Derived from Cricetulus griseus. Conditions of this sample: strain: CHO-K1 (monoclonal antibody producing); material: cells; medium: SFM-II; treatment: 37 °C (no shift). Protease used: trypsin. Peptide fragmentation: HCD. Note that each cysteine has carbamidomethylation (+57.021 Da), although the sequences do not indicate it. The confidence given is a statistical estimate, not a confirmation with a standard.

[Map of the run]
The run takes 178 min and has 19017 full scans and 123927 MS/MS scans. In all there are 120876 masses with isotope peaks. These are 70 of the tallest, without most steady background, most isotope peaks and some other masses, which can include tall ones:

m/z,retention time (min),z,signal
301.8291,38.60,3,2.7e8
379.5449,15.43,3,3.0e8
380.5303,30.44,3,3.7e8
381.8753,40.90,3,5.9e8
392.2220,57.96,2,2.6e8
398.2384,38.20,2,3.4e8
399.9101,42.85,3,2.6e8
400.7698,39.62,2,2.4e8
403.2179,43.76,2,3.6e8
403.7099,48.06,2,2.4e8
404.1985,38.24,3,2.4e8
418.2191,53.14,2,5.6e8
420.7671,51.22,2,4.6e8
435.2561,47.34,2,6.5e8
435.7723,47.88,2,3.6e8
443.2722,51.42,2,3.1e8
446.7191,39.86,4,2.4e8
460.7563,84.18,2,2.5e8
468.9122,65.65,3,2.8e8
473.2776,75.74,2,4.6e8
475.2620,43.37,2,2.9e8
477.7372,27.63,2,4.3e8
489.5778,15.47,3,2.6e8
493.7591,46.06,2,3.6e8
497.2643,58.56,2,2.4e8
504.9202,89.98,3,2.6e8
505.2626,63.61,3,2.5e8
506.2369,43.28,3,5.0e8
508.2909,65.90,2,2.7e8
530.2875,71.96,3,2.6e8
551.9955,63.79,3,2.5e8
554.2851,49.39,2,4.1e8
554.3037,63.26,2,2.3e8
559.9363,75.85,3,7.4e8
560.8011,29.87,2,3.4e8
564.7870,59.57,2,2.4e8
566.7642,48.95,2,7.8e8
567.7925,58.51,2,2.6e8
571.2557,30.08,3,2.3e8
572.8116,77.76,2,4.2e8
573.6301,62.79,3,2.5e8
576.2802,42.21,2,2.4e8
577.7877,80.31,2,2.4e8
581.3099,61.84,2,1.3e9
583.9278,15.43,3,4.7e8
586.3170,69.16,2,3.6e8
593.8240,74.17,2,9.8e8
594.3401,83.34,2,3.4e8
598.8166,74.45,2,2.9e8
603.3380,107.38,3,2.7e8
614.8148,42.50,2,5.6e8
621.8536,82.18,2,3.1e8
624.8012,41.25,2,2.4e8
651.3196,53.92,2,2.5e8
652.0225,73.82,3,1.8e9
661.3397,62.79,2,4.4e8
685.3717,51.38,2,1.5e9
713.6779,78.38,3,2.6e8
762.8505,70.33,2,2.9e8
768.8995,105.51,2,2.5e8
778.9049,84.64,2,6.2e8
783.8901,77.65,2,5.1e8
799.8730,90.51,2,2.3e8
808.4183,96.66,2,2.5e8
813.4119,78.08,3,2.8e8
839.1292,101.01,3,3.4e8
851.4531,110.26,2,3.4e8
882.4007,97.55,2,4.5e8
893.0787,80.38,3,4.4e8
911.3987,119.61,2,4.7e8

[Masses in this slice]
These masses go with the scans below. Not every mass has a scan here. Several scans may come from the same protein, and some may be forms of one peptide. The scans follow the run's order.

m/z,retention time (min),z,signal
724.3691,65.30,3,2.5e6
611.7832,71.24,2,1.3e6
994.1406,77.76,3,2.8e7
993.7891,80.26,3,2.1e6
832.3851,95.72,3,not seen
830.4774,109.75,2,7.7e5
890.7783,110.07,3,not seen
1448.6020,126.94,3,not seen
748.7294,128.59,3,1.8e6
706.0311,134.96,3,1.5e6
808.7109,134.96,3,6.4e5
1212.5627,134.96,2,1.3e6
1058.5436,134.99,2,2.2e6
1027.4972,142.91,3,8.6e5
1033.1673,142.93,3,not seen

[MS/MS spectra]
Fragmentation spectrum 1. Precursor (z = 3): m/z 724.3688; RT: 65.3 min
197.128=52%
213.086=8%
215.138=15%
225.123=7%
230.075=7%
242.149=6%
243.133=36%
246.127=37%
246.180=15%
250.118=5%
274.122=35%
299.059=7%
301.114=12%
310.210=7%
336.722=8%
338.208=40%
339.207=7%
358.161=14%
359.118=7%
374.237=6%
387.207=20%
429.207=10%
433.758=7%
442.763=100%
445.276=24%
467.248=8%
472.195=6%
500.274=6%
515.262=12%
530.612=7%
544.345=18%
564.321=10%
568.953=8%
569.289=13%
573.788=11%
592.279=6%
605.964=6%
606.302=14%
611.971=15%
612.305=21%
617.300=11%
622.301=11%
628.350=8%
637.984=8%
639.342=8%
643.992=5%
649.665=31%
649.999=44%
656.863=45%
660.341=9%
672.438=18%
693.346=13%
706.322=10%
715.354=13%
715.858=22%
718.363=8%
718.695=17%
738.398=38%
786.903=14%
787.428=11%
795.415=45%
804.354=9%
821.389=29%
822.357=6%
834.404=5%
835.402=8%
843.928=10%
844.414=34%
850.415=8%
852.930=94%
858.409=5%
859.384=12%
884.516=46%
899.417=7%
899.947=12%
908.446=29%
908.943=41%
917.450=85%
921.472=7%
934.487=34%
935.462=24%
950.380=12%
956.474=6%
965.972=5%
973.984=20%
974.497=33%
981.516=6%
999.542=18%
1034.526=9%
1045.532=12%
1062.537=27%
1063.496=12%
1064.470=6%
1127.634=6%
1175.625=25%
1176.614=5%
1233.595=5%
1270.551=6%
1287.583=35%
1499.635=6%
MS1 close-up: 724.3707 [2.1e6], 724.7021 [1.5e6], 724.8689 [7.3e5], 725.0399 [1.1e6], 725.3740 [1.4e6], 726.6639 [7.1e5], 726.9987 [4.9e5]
Peak annotations:
- y2, 246.180
- y3, 374.237
- y4, 445.276
- y5, 544.345
- y6, 672.438
- y6²⁺, 336.722
- y8, 884.516
- y8²⁺, 442.763
- y9, 999.542
- y9²⁺, 500.274
- y10, 1127.634
- y10²⁺, 564.321
- y11²⁺, 628.350
- y12²⁺, 656.863
- y13²⁺, 738.398
- y14²⁺, 795.415
- y15²⁺, 852.930
- y16²⁺, 917.450
- y16³⁺, 611.971
- y17²⁺, 973.984
- y17³⁺, 649.665
- b2, 225.123
- b3, 338.208
- b4, 467.248
- b7, 859.384
- b11, 1287.583
- y8-H2O²⁺, 433.758
- y14-NH3²⁺, 786.903
- y15-H2O²⁺, 843.928
- y15-NH3²⁺, 844.414
- y16-H2O²⁺, 908.446
- y16-NH3²⁺, 908.943
- b11-NH3, 1270.551
- a2, 197.128
- a3, 310.210
- precursor-H2O³⁺, 718.363
- precursor-NH3³⁺, 718.695
- int(DP), 213.086
- int(LE-CO), 215.138
- int(DN), 230.075
- int(LE), 243.133
- int(LED), 358.161
- int(EDN), 359.118
- int(GQKD), 429.207
- int(PDKVAQ), 639.342
- y16³⁺ M+1, 612.305
- y17³⁺ M+1, 649.999
Sequence: [-17.0265]-QILEDNYGQKDPDKVAQVK
Confidence: near certain
Further peaks fit a co-eluting peptide: CLLQIQASTGETK, 2+, precursor 724.87. Ions: b2 274.122, b3 387.207, b4 515.262, y6 622.301, y9 934.487, y10 1062.537, y11 1175.625

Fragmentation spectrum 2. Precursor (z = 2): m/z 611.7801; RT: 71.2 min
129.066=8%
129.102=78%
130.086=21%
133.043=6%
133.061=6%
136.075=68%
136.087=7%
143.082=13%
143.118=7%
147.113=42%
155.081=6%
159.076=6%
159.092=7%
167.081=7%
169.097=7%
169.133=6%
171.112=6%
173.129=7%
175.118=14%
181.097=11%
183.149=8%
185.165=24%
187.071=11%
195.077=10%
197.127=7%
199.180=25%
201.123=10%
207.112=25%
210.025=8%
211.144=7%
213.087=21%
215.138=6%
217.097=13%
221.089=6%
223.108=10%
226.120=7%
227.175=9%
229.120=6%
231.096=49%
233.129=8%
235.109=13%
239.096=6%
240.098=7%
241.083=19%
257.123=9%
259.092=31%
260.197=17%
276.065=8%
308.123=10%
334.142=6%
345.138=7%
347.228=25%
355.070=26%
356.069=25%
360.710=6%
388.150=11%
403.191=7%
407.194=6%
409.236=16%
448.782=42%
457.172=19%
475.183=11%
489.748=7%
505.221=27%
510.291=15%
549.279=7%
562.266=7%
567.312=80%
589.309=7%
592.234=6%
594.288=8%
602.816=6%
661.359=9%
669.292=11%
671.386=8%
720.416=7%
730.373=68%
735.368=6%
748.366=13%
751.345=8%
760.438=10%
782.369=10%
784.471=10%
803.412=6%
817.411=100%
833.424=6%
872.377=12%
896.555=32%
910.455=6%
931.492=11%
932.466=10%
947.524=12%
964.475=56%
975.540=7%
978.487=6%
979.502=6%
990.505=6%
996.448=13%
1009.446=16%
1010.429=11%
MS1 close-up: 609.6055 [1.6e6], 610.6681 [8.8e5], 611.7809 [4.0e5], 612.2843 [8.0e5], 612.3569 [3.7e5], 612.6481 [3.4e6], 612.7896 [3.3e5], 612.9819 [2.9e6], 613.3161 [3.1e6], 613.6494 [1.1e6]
Peak annotations:
- y1, 147.113
- y2, 260.197
- y3, 347.228
- y4, 510.291
- y5, 567.312
- y6, 730.373
- y7, 817.411
- y8, 964.475
- b2, 259.092
- y1-H2O, 129.102
- y1-NH3, 130.086
- b2-H2O, 241.083
- b3-H2O, 388.150
- b4-H2O, 475.183
- a2, 231.096
- int(SYG), 308.123
- immonium Y, 136.075
Sequence: EEFSYGYSLK
Confidence: near certain

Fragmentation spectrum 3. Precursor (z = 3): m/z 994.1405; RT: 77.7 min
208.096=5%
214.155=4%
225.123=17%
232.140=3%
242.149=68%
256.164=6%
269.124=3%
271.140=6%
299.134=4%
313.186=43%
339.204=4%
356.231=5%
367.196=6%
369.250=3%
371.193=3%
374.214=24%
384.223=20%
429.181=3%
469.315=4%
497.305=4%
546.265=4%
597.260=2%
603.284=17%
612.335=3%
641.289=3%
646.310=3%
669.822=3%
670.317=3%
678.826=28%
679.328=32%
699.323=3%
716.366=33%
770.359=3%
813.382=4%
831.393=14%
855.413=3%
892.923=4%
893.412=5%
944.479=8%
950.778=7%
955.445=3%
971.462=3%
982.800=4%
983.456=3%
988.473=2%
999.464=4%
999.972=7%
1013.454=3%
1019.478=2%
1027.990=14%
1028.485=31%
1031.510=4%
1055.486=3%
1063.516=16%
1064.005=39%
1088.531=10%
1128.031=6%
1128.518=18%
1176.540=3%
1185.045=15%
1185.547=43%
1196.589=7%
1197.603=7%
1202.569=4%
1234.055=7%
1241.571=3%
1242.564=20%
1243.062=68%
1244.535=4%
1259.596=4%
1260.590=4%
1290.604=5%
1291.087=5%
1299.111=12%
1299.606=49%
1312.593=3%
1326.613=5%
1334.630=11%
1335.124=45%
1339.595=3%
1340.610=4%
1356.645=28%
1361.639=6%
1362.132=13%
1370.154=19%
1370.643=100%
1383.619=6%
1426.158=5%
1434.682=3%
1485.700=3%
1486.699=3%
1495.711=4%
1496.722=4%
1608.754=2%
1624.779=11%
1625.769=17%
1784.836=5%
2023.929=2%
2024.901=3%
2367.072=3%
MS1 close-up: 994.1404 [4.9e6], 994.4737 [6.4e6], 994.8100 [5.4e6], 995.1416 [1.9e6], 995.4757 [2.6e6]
Peak annotations:
- y2, 232.140
- y4, 374.214
- y6, 546.265
- y7, 603.284
- y8, 716.366
- y9, 831.393
- y10, 944.479
- y11, 1031.510
- y12, 1088.531
- y13, 1202.569
- y14, 1259.596
- y15, 1356.645
- y15²⁺, 678.826
- y16, 1485.700
- y19, 1784.836
- y19²⁺, 892.923
- y21²⁺, 999.464
- y22²⁺, 1027.990
- y23²⁺, 1063.516
- y24²⁺, 1128.031
- y25²⁺, 1185.045
- y26²⁺, 1242.564
- y27²⁺, 1299.111
- y28²⁺, 1334.630
- y29²⁺, 1370.154
- b2, 242.149
- b3, 313.186
- b4, 384.223
- b5, 497.305
- b6, 612.335
- b8, 855.413
- b12, 1196.589
- b15, 1495.711
- b16, 1624.779
- y9-H2O, 813.382
- y13-NH3, 1185.547
- y14-H2O, 1241.571
- y15-H2O²⁺, 669.822
- y15-NH3²⁺, 670.317
- y22-NH3²⁺, 1019.478
- y25-NH3²⁺, 1176.540
- y26-NH3²⁺, 1234.055
- y27-NH3²⁺, 1290.604
- y29-NH3²⁺, 1361.639
- b2-NH3, 225.123
- b4-NH3, 367.196
- a2, 214.155
- a4, 356.231
- a5, 469.315
- precursor-NH3³⁺, 988.473
- int(AAL), 256.164
- int(PGN), 269.124
- int(QAA), 271.140
- int(AALD), 371.193
- int(PAME), 429.181
- y15²⁺ M+1, 679.328
- y21²⁺ M+1, 999.972
- y22²⁺ M+1, 1028.485
- b12 M+1, 1197.603
- y14 M+1, 1260.590
- y29-NH3²⁺ M+1, 1362.132
- y16 M+1, 1486.699
- b15 M+1, 1496.722
- b16 M+1, 1625.769
Sequence: LQAALDNEAGGRPAMEPGNGSLDLGGDAAGR
Confidence: near certain

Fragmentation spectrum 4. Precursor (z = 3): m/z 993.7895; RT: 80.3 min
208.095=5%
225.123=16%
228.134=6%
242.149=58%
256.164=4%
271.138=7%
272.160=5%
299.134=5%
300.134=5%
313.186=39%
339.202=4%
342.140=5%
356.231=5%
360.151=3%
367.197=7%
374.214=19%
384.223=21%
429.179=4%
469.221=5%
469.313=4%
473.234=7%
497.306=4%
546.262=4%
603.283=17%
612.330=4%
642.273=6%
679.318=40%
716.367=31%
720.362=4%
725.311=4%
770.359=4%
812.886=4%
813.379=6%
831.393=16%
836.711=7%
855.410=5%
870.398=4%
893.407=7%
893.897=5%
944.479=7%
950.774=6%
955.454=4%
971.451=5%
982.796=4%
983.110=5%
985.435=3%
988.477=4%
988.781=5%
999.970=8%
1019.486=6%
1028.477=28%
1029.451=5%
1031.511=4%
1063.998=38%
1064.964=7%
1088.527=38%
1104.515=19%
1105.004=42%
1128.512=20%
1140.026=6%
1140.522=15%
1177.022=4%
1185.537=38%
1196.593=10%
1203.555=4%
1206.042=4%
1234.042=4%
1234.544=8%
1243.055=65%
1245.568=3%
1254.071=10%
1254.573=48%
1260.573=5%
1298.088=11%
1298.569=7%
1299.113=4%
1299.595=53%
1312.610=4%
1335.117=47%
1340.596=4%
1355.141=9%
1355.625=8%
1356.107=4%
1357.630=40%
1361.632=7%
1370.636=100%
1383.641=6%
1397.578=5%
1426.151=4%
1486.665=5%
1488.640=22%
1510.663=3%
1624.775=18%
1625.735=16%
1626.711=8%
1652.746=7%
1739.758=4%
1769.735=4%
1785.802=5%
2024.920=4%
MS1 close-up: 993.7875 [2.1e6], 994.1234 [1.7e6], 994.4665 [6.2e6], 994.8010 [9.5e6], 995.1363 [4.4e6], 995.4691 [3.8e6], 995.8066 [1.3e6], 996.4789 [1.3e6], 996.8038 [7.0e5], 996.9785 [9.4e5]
Peak annotations:
- y4, 374.214
- y6, 546.262
- y7, 603.283
- y8, 716.367
- y9, 831.393
- y10, 944.479
- y11, 1031.511
- y12, 1088.527
- y13, 1185.537
- y15, 1355.625
- y27²⁺, 1298.569
- b2, 242.149
- b3, 313.186
- b4, 384.223
- b5, 497.306
- b6, 612.330
- b8, 855.410
- b12, 1196.593
- b16, 1624.775
- b16²⁺, 812.886
- y9-H2O, 813.379
- b2-NH3, 225.123
- b4-NH3, 367.197
- a4, 356.231
- a5, 469.313
- int(LGG), 228.134
- int(AAL), 256.164
- int(QAA), 271.138
- int(PAM), 300.134
- int(PAME), 429.179
Sequence: LQAALDNEAGGRPAMEP[+15.9949]GN[-17.0265]GSLDLGGDAAGR
Confidence: toss-up

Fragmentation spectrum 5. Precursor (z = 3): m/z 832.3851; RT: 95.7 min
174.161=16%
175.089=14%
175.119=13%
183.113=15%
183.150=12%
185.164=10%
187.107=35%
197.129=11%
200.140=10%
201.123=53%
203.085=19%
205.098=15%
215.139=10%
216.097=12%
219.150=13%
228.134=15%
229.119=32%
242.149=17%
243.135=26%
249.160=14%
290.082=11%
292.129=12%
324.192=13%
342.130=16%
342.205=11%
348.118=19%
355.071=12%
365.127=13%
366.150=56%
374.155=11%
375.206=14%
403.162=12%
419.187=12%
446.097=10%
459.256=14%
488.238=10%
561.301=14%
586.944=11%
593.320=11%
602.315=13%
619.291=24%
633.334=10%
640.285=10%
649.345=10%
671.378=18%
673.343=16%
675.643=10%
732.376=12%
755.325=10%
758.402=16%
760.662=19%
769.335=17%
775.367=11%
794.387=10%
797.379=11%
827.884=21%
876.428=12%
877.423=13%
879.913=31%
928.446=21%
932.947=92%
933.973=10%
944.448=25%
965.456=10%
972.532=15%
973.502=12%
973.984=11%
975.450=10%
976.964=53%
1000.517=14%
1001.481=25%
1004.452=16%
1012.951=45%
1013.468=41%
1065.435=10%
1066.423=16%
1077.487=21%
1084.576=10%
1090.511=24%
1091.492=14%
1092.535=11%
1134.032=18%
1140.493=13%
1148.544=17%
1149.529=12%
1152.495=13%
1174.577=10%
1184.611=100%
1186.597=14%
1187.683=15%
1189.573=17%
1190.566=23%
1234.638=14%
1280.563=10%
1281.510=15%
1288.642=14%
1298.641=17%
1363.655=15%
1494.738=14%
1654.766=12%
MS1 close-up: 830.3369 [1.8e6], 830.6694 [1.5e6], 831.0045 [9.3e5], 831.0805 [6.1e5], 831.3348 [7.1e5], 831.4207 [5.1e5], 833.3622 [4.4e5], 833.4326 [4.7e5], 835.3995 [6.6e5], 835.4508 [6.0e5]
Peak annotations:
- y10, 1234.638
- y12, 1494.738
- y13, 1654.766
- y13²⁺, 827.884
- y15²⁺, 932.947
- y16²⁺, 1012.951
- y17²⁺, 1077.487
- y18²⁺, 1134.032
- b2, 229.119
- b3, 342.205
- y11-H2O²⁺, 673.343
- y16-NH3²⁺, 1004.452
- y19-H2O²⁺, 1174.577
- b3-H2O, 324.192
- a2, 201.123
- int(LEC), 403.162
Sequence: EVLECPICMESFTEEQLRPK
Confidence: very likely
Further peaks fit a co-eluting peptide: AMYLPDTLSPADQLK, 2+, precursor 831.92. Ions: b2 203.085, b3 366.150, y6 671.378, y7 758.402, y9 972.532, y11 1184.611

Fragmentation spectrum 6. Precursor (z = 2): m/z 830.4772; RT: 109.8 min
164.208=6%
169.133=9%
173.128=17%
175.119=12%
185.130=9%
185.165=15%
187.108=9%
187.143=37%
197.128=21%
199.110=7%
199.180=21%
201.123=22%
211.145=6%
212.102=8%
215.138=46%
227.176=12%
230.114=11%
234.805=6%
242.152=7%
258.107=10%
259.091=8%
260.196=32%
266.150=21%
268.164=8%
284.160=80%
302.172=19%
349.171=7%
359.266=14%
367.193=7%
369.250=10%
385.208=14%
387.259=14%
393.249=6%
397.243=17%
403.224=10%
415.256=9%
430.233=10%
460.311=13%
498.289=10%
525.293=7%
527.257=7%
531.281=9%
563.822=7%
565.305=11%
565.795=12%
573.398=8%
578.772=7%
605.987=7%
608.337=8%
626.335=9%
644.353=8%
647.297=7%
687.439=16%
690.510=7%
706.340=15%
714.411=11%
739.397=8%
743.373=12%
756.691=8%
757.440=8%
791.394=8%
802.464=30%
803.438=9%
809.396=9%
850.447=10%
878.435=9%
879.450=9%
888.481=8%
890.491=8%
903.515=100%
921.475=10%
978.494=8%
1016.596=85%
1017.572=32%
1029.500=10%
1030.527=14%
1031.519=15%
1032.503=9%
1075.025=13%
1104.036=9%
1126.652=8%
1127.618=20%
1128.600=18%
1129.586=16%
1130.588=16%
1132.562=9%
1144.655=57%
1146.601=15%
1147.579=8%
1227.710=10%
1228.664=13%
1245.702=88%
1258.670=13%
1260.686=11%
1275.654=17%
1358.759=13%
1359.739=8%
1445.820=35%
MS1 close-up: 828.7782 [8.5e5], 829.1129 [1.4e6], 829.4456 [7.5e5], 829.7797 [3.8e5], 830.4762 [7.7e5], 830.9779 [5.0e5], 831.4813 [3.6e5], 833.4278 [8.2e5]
Peak annotations:
- y2, 260.196
- y3, 359.266
- y4, 460.311
- y5, 573.398
- y6, 687.439
- y7, 802.464
- y8, 903.515
- y9, 1016.596
- y10, 1144.655
- y11, 1245.702
- y13, 1445.820
- b2, 215.138
- b3, 302.172
- b4, 415.256
- b6, 644.353
- b7, 757.440
- y10-H2O, 1126.652
- y10-NH3, 1127.618
- y10-H2O²⁺, 563.822
- y11-NH3, 1228.664
- y13-H2O²⁺, 714.411
- b2-H2O, 197.128
- b3-H2O, 284.160
- b4-H2O, 397.243
- b5-H2O, 498.289
- a2, 187.143
- a4, 387.259
- int(SL-CO), 173.128
- int(SL), 201.123
- int(TQ-H2O), 212.102
- int(TQ), 230.114
- int(QL), 242.152
Sequence: ITSLTQLTDNLTVLK
Confidence: near certain

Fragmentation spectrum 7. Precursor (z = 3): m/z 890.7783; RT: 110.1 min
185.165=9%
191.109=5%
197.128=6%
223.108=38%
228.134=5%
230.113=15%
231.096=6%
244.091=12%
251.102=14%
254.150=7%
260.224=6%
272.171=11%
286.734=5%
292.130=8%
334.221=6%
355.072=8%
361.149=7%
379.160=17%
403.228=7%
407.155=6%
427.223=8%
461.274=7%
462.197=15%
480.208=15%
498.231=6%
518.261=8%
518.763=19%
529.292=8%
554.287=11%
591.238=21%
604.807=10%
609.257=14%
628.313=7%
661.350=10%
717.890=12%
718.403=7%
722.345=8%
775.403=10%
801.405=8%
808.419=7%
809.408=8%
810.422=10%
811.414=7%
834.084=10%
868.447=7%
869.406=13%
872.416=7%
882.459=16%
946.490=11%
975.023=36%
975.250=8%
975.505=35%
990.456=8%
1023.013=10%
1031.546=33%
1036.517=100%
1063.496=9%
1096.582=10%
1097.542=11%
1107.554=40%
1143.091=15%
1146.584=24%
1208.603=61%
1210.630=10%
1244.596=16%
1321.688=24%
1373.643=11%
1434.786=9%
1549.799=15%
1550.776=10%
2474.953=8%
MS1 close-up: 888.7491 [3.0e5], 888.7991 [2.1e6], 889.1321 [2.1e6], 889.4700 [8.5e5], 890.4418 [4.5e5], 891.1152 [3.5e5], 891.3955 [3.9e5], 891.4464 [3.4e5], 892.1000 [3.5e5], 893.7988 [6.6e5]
Peak annotations:
- y3, 403.228
- y4, 518.261
- y7, 811.414
- y9, 1036.517
- y9²⁺, 518.763
- y10, 1107.554
- y10²⁺, 554.287
- y11, 1208.603
- y11²⁺, 604.807
- y12, 1321.688
- y12²⁺, 661.350
- y13, 1434.786
- y13²⁺, 717.890
- y14, 1549.799
- y14²⁺, 775.403
- y16²⁺, 882.459
- y17²⁺, 946.490
- y18²⁺, 975.023
- y19²⁺, 1031.546
- y21²⁺, 1146.584
- y22²⁺, 1210.630
- b2, 251.102
- b3, 379.160
- b4, 480.208
- b5, 609.257
- b6, 722.345
- b3-H2O, 361.149
- b4-H2O, 462.197
- b5-H2O, 591.238
- b9-H2O, 990.456
- a2, 223.108
- int(QT), 230.113
- int(TE), 231.096
- int(YQ), 292.130
Sequence: SYQTEIGQTLDLITAPQGHVDLDR
Confidence: near certain

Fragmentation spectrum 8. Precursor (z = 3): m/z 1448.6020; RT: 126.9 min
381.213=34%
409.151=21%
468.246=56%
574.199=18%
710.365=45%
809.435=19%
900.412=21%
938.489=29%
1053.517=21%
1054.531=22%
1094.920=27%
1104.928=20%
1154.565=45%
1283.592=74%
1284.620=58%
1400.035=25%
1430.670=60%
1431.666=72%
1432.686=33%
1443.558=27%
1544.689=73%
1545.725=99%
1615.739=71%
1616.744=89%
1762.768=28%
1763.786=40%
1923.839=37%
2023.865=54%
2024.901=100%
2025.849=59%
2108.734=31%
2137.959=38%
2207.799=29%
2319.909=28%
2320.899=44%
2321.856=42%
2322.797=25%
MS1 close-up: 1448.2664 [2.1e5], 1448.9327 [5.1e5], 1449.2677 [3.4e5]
Peak annotations:
- y3, 381.213
- y4, 468.246
- y6, 710.365
- y7, 809.435
- y8, 938.489
- y9, 1053.517
- y10, 1154.565
- y11, 1283.592
- y12, 1430.670
- y13, 1545.725
- y14, 1616.744
- y15, 1763.786
- y16, 1923.839
- y17, 2024.901
- y18, 2137.959
- b19, 2319.909
- b23²⁺, 1400.035
- b18-H2O²⁺, 1094.920
- y12 M+1, 1431.666
- b19 M+1, 2320.899
Sequence: TCNCETEDYGEKFDENDVITCFAN[+0.9840]FETDEVELSYAK
Confidence: toss-up
Also possible: TCNCETEDYGEKFDEN[+0.9840]DVITCFANFETDEVELSYAK - long shot; TCNCETEDYGEKFDENDVITCFANFETDEVELSYAK at M+1 - long shot; TCN[+0.9840]CETEDYGEKFDENDVITCFANFETDEVELSYAK - long shot

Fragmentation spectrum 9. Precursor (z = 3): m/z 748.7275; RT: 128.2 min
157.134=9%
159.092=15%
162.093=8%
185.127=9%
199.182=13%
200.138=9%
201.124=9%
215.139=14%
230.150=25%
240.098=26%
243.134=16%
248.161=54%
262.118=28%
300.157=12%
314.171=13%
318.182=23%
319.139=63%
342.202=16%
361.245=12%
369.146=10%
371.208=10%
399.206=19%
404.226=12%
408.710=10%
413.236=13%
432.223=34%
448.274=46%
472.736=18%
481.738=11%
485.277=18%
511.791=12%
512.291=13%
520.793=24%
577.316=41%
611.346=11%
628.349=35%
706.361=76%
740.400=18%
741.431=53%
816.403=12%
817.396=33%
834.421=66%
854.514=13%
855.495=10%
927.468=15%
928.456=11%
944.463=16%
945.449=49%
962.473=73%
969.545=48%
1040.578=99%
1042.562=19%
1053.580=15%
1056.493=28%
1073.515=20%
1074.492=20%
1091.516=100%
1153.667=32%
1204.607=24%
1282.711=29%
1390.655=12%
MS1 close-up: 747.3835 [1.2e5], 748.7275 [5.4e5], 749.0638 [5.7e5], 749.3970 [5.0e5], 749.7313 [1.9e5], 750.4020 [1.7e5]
Peak annotations:
- y2, 248.161
- y3, 361.245
- y4, 448.274
- y5, 577.316
- y6, 706.361
- y7, 834.421
- y8, 962.473
- y8²⁺, 481.738
- y9, 1091.516
- y10, 1204.607
- y12, 1390.655
- b2, 230.150
- b6, 628.349
- b7, 741.431
- b8, 854.514
- b9, 969.545
- b9²⁺, 485.277
- b10, 1040.578
- b10²⁺, 520.793
- b11, 1153.667
- b12, 1282.711
- y7-H2O, 816.403
- y7-NH3, 817.396
- y7-H2O²⁺, 408.710
- y8-H2O, 944.463
- y8-NH3, 945.449
- y8-H2O²⁺, 472.736
- y9-H2O, 1073.515
- y9-NH3, 1074.492
- b10-H2O²⁺, 511.791
- int(AL-CO), 157.134
- int(AL), 185.127
- int(SI), 201.124
- int(IT), 215.139
- int(LE), 243.134
- int(LDA), 300.157
- int(ALE), 314.171
- int(ILD), 342.202
- int(PMGI), 399.206
- int(ILDA), 413.236
- int(PMGII), 512.291
Sequence: KTPMGIILDALEQQEESITK
Confidence: near certain

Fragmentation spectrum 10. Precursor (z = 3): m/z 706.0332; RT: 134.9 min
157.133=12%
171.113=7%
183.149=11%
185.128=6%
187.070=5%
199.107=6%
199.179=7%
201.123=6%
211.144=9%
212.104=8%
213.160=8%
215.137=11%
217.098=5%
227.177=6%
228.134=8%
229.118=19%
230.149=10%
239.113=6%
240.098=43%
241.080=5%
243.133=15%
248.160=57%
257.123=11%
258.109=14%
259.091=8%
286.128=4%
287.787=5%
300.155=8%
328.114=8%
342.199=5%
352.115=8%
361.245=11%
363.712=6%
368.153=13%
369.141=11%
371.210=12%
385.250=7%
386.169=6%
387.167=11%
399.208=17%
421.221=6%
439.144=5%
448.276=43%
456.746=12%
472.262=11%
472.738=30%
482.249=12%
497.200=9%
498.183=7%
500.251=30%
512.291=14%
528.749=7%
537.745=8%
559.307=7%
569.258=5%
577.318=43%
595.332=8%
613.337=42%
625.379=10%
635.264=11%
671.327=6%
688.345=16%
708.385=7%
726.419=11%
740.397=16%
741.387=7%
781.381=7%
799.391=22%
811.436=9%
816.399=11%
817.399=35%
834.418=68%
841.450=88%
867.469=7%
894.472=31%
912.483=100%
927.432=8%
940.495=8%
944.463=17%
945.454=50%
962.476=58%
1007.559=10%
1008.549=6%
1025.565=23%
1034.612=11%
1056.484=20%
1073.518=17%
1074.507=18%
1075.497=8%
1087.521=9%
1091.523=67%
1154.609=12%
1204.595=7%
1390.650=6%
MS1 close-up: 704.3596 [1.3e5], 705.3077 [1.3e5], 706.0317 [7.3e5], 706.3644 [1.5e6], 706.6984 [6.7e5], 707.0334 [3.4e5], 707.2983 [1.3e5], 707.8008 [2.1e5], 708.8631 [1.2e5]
Relative to scan 9, the neutral mass is about 128.08 Da lighter. Recurring here: that scan's y2, y3, y4, y5, y7, y8, y9 and y10. Moved by the same mass: scan 9's b7 to 613.337 (b6 here), b8 to 726.419 (b7 here), b9 to 841.450 (b8 here), b10 to 912.483 (b9 here), b11 to 1025.565 (b10 here).
Peak annotations:
- y2, 248.160
- y3, 361.245
- y4, 448.276
- y5, 577.318
- y7, 834.418
- y8, 962.476
- y9, 1091.523
- y10, 1204.595
- b2, 199.107
- b4, 387.167
- b5, 500.251
- b6, 613.337
- b7, 726.419
- b8, 841.450
- b9, 912.483
- b10, 1025.565
- b11, 1154.609
- y2-H2O, 230.149
- y5-H2O, 559.307
- y6-H2O, 688.345
- y7-NH3, 817.399
- y8-H2O, 944.463
- y8-NH3, 945.454
- y8-H2O²⁺, 472.738
- y9-H2O, 1073.518
- y9-NH3²⁺, 537.745
- b9-H2O, 894.472
- b10-H2O, 1007.559
- a2, 171.113
- int(AL-CO), 157.133
- int(AL), 185.128
- int(DA), 187.070
- int(II-CO), 199.179
- int(SI), 201.123
- int(IT), 215.137
- int(II), 227.177
- int(LD), 229.118
- int(EQ-H2O), 240.098
- int(EE-H2O), 241.080
- int(LE), 243.133
- int(QQ), 257.123
- int(EQ), 258.109
- int(EE), 259.091
- int(LDA), 300.155
- int(ILD), 342.199
- int(PMGI), 399.208
- int(PMGII), 512.291
Sequence: TPMGIILDALEQQEESITK
Confidence: near certain

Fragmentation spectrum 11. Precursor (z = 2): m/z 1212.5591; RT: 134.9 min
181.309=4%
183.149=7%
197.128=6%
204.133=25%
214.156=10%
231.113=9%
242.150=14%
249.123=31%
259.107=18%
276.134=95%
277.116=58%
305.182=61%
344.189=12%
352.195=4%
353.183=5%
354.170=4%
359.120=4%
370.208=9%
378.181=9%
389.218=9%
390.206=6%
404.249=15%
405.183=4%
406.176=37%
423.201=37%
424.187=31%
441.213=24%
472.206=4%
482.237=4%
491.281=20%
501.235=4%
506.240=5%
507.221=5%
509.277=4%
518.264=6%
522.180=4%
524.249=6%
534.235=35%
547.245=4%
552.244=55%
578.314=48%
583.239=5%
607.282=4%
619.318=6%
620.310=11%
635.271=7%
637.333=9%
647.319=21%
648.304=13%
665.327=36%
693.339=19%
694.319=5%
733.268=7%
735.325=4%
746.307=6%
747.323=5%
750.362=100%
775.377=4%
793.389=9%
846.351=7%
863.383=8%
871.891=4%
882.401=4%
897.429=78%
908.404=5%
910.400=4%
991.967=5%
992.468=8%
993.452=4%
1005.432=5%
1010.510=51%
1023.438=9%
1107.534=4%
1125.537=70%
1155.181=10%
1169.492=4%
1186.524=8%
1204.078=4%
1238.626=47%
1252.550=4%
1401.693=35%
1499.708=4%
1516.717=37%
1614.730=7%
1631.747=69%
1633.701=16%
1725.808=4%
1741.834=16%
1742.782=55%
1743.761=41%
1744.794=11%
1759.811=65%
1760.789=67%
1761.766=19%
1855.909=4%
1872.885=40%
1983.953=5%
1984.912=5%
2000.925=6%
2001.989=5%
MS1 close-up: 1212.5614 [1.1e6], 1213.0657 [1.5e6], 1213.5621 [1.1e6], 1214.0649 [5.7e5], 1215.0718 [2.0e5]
Peak annotations:
- y2, 204.133
- y3, 305.182
- y4, 404.249
- y5, 491.281
- y6, 578.314
- y7, 693.339
- y8, 750.362
- y9, 897.429
- y10, 1010.510
- y11, 1125.537
- y12, 1238.626
- y13, 1401.693
- y14, 1516.717
- y15, 1631.747
- y16, 1759.811
- y17, 1872.885
- y18, 2000.925
- b2, 277.116
- b3, 424.187
- b4, 552.244
- b5, 665.327
- b6, 793.389
- b7, 908.404
- b8, 1023.438
- y11-H2O, 1107.534
- y15-NH3, 1614.730
- y16-NH3, 1742.782
- y16-NH3²⁺, 871.891
- y18-H2O²⁺, 991.967
- y18-NH3²⁺, 992.468
- b2-H2O, 259.107
- b3-H2O, 406.176
- b4-H2O, 534.235
- b5-H2O, 647.319
- b5-NH3, 648.304
- b6-H2O, 775.377
- b8-H2O, 1005.432
- b9-NH3, 1169.492
- a2, 249.123
- a4, 524.249
- a5, 637.333
- int(QI-CO), 214.156
- int(QI), 242.150
- int(FQ), 276.134
- int(QDD), 359.120
- int(QIQ), 370.208
- int(FQI), 389.218
- int(FFQ), 423.201
- int(IQDD), 472.206
- int(QDDY), 522.180
Sequence: EFFQIQDDYLDLFGDSSVTGK
Confidence: near certain

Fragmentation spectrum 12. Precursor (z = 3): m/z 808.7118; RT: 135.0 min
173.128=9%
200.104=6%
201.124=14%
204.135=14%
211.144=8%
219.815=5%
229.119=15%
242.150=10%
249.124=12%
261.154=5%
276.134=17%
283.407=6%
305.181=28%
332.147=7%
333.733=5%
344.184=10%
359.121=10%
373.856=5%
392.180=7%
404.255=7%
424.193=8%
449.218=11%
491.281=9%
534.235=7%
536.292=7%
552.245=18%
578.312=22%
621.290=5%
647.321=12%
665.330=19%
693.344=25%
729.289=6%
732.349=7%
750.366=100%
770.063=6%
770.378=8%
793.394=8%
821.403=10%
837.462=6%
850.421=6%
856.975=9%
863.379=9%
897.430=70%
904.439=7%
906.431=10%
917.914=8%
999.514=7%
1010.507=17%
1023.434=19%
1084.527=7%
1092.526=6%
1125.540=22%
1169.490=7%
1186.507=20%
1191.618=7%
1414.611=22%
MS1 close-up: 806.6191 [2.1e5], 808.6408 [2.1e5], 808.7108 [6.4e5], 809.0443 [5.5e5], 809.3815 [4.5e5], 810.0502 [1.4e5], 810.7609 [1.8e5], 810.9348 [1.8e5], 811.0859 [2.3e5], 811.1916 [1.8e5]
The same neutral mass as scan 11, at another charge and at about the same time. Recurring here: scan 11's y4, y5, y6, y7, y8, y9, y10 and y11.
Peak annotations:
- y2, 204.135
- y3, 305.181
- y4, 404.255
- y5, 491.281
- y6, 578.312
- y7, 693.344
- y8, 750.366
- y9, 897.430
- y9²⁺, 449.218
- y10, 1010.507
- y11, 1125.540
- b3, 424.193
- b4, 552.245
- b5, 665.330
- b6, 793.394
- b8, 1023.434
- b9, 1186.507
- b11, 1414.611
- y8-H2O, 732.349
- b4-H2O, 534.235
- b5-H2O, 647.321
- b9-NH3, 1169.490
- a2, 249.124
- int(VT-CO), 173.128
- int(VT), 201.124
- int(LD), 229.119
- int(QI), 242.150
- int(FQ), 276.134
- int(QDD), 359.121
- int(DYL), 392.180
Sequence: EFFQIQDDYLDLFGDSSVTGK
Confidence: near certain

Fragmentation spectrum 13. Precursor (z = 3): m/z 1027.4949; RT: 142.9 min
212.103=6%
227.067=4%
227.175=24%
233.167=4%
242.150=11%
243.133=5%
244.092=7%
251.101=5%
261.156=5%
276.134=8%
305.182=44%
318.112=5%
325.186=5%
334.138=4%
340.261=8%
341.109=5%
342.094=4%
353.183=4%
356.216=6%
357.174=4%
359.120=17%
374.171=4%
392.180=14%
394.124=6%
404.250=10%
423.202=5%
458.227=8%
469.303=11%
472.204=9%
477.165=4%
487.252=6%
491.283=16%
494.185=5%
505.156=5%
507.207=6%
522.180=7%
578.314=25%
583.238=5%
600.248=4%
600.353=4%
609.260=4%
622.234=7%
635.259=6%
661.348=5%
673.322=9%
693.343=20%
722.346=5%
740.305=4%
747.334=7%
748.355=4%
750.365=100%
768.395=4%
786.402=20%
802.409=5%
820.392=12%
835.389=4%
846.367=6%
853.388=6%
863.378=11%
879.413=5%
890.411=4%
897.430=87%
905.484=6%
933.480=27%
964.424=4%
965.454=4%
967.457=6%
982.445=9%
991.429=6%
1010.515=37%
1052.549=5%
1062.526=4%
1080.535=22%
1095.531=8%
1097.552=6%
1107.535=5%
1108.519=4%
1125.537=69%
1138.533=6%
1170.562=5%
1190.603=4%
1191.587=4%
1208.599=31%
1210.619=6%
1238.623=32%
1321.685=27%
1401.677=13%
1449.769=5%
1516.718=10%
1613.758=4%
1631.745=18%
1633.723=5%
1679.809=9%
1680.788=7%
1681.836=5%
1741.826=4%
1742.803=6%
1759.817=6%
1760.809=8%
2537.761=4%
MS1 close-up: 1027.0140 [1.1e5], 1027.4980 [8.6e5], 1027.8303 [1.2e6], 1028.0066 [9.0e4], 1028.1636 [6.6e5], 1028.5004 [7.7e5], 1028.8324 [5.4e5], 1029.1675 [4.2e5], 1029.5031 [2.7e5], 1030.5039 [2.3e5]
Compared with scan 12, the neutral mass is about 656.35 Da heavier. The peaks in common include that scan's y4, y5, y6, y7, y8, y9, y10 and y11. Moved by the same mass: scan 12's b3 to 1080.535 (b9 here), b4 to 1208.599 (b10 here), b5 to 1321.685 (b11 here), b8 to 1679.809 (b14 here).
Peak annotations:
- y3, 305.182
- y4, 404.250
- y5, 491.283
- y6, 578.314
- y7, 693.343
- y8, 750.365
- y9, 897.430
- y10, 1010.515
- y11, 1125.537
- y12, 1238.623
- y13, 1401.677
- y14, 1516.718
- y15, 1631.745
- y16, 1759.817
- b2, 227.175
- b3, 340.261
- b4, 469.303
- b7, 786.402
- b8, 933.480
- b9, 1080.535
- b10, 1208.599
- b11, 1321.685
- b14, 1679.809
- y9-H2O, 879.413
- y11-H2O, 1107.535
- y11-NH3, 1108.519
- b7-H2O, 768.395
- b9-H2O, 1062.526
- b10-H2O, 1190.603
- b10-NH3, 1191.587
- a8, 905.484
- a9, 1052.549
- int(QI), 242.150
- int(LE), 243.133
- int(QD), 244.092
- int(FQ), 276.134
- int(EMG), 318.112
- int(GEF), 334.138
- int(LLE), 356.216
- int(IQD), 357.174
- int(QDD), 359.120
- int(LEM), 374.171
- int(DYL), 392.180
- int(DDY), 394.124
- int(FFQ), 423.202
- int(IQDD), 472.204
- int(DDYL), 507.207
- int(QDDY), 522.180
- y16 M+1, 1760.809
Sequence: ILLEMGEFFQIQDDYLDLFGDSSVTGK
Confidence: near certain

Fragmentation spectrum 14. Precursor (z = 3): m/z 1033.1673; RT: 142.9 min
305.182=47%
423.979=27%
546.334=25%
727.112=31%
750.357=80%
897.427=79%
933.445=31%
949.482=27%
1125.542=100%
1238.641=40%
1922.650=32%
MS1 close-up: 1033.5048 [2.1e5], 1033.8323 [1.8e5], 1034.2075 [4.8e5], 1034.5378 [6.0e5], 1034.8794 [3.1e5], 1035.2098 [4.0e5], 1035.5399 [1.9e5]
Peak annotations:
- y3, 305.182
- y8, 750.357
- y9, 897.427
- y11, 1125.542
- y12, 1238.641
- b8, 949.482
Sequence: ILLEM[+15.9949]GEFFQIQDDYLDLFGDSSVTGK at M+1
Confidence: toss-up

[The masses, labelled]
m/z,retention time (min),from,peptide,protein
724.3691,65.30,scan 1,[-17.0265]-QILEDNYGQKDPDKVAQVK,Fdps
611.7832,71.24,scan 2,EEFSYGYSLK,Hnrnpu
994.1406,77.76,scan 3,LQAALDNEAGGRPAMEPGNGSLDLGGDAAGR,Hnrnpu
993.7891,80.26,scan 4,LQAALDNEAGGRPAMEP[+15.9949]GN[-17.0265]GSLDLGGDAAGR (only a guess),"Hnrnpu, if the peptide is right"
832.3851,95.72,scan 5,EVLECPICMESFTEEQLRPK,E3 ubiquitin-protein ligase TRIM32 (A0A061IJ51)
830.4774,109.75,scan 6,ITSLTQLTDNLTVLK,E3 ubiquitin-protein ligase TRIM32 (A0A061IJ51)
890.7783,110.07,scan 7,SYQTEIGQTLDLITAPQGHVDLDR,Fdps
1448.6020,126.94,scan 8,TCNCETEDYGEKFDENDVITCFAN[+0.9840]FETDEVELSYAK (only a guess),"Hnrnpu, if the peptide is right"
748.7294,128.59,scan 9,KTPMGIILDALEQQEESITK,Arl6ip5
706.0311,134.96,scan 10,TPMGIILDALEQQEESITK,Arl6ip5
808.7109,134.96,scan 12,EFFQIQDDYLDLFGDSSVTGK,Fdps
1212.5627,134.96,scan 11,EFFQIQDDYLDLFGDSSVTGK,Fdps
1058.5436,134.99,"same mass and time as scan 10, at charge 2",TPMGIILDALEQQEESITK,Arl6ip5
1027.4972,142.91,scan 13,ILLEMGEFFQIQDDYLDLFGDSSVTGK,Fdps
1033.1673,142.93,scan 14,ILLEM[+15.9949]GEFFQIQDDYLDLFGDSSVTGK at M+1 (uncertain),"Fdps, if the peptide is right"

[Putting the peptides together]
- Scans 1, 7, 11, 12 and 13: 4 peptides of Farnesyl pyrophosphate synthase (Fdps, A0A9J7HAE3). These scans cover residues 231-254, 298-324 and 351-369 of its 420 residues. Scan 14 may belong here too.
- Scans 2 and 3: 2 peptides of Heterogeneous nuclear ribonucleoprotein U (Hnrnpu, A0A8C2MT42). These scans cover residues 38-68 and 366-375 of its 815 residues. Scans 4 and 8 may belong here too.
- Scans 5 and 6: 2 peptides of E3 ubiquitin-protein ligase TRIM32 (LOC100750407, A0A061IJ51). These scans cover residues 17-36 and 71-85 of its 655 residues.
- Scans 9 and 10: 2 peptides of PRA1 family protein (Arl6ip5, G3GS61). These scans cover residues 159-178 of its 188 residues.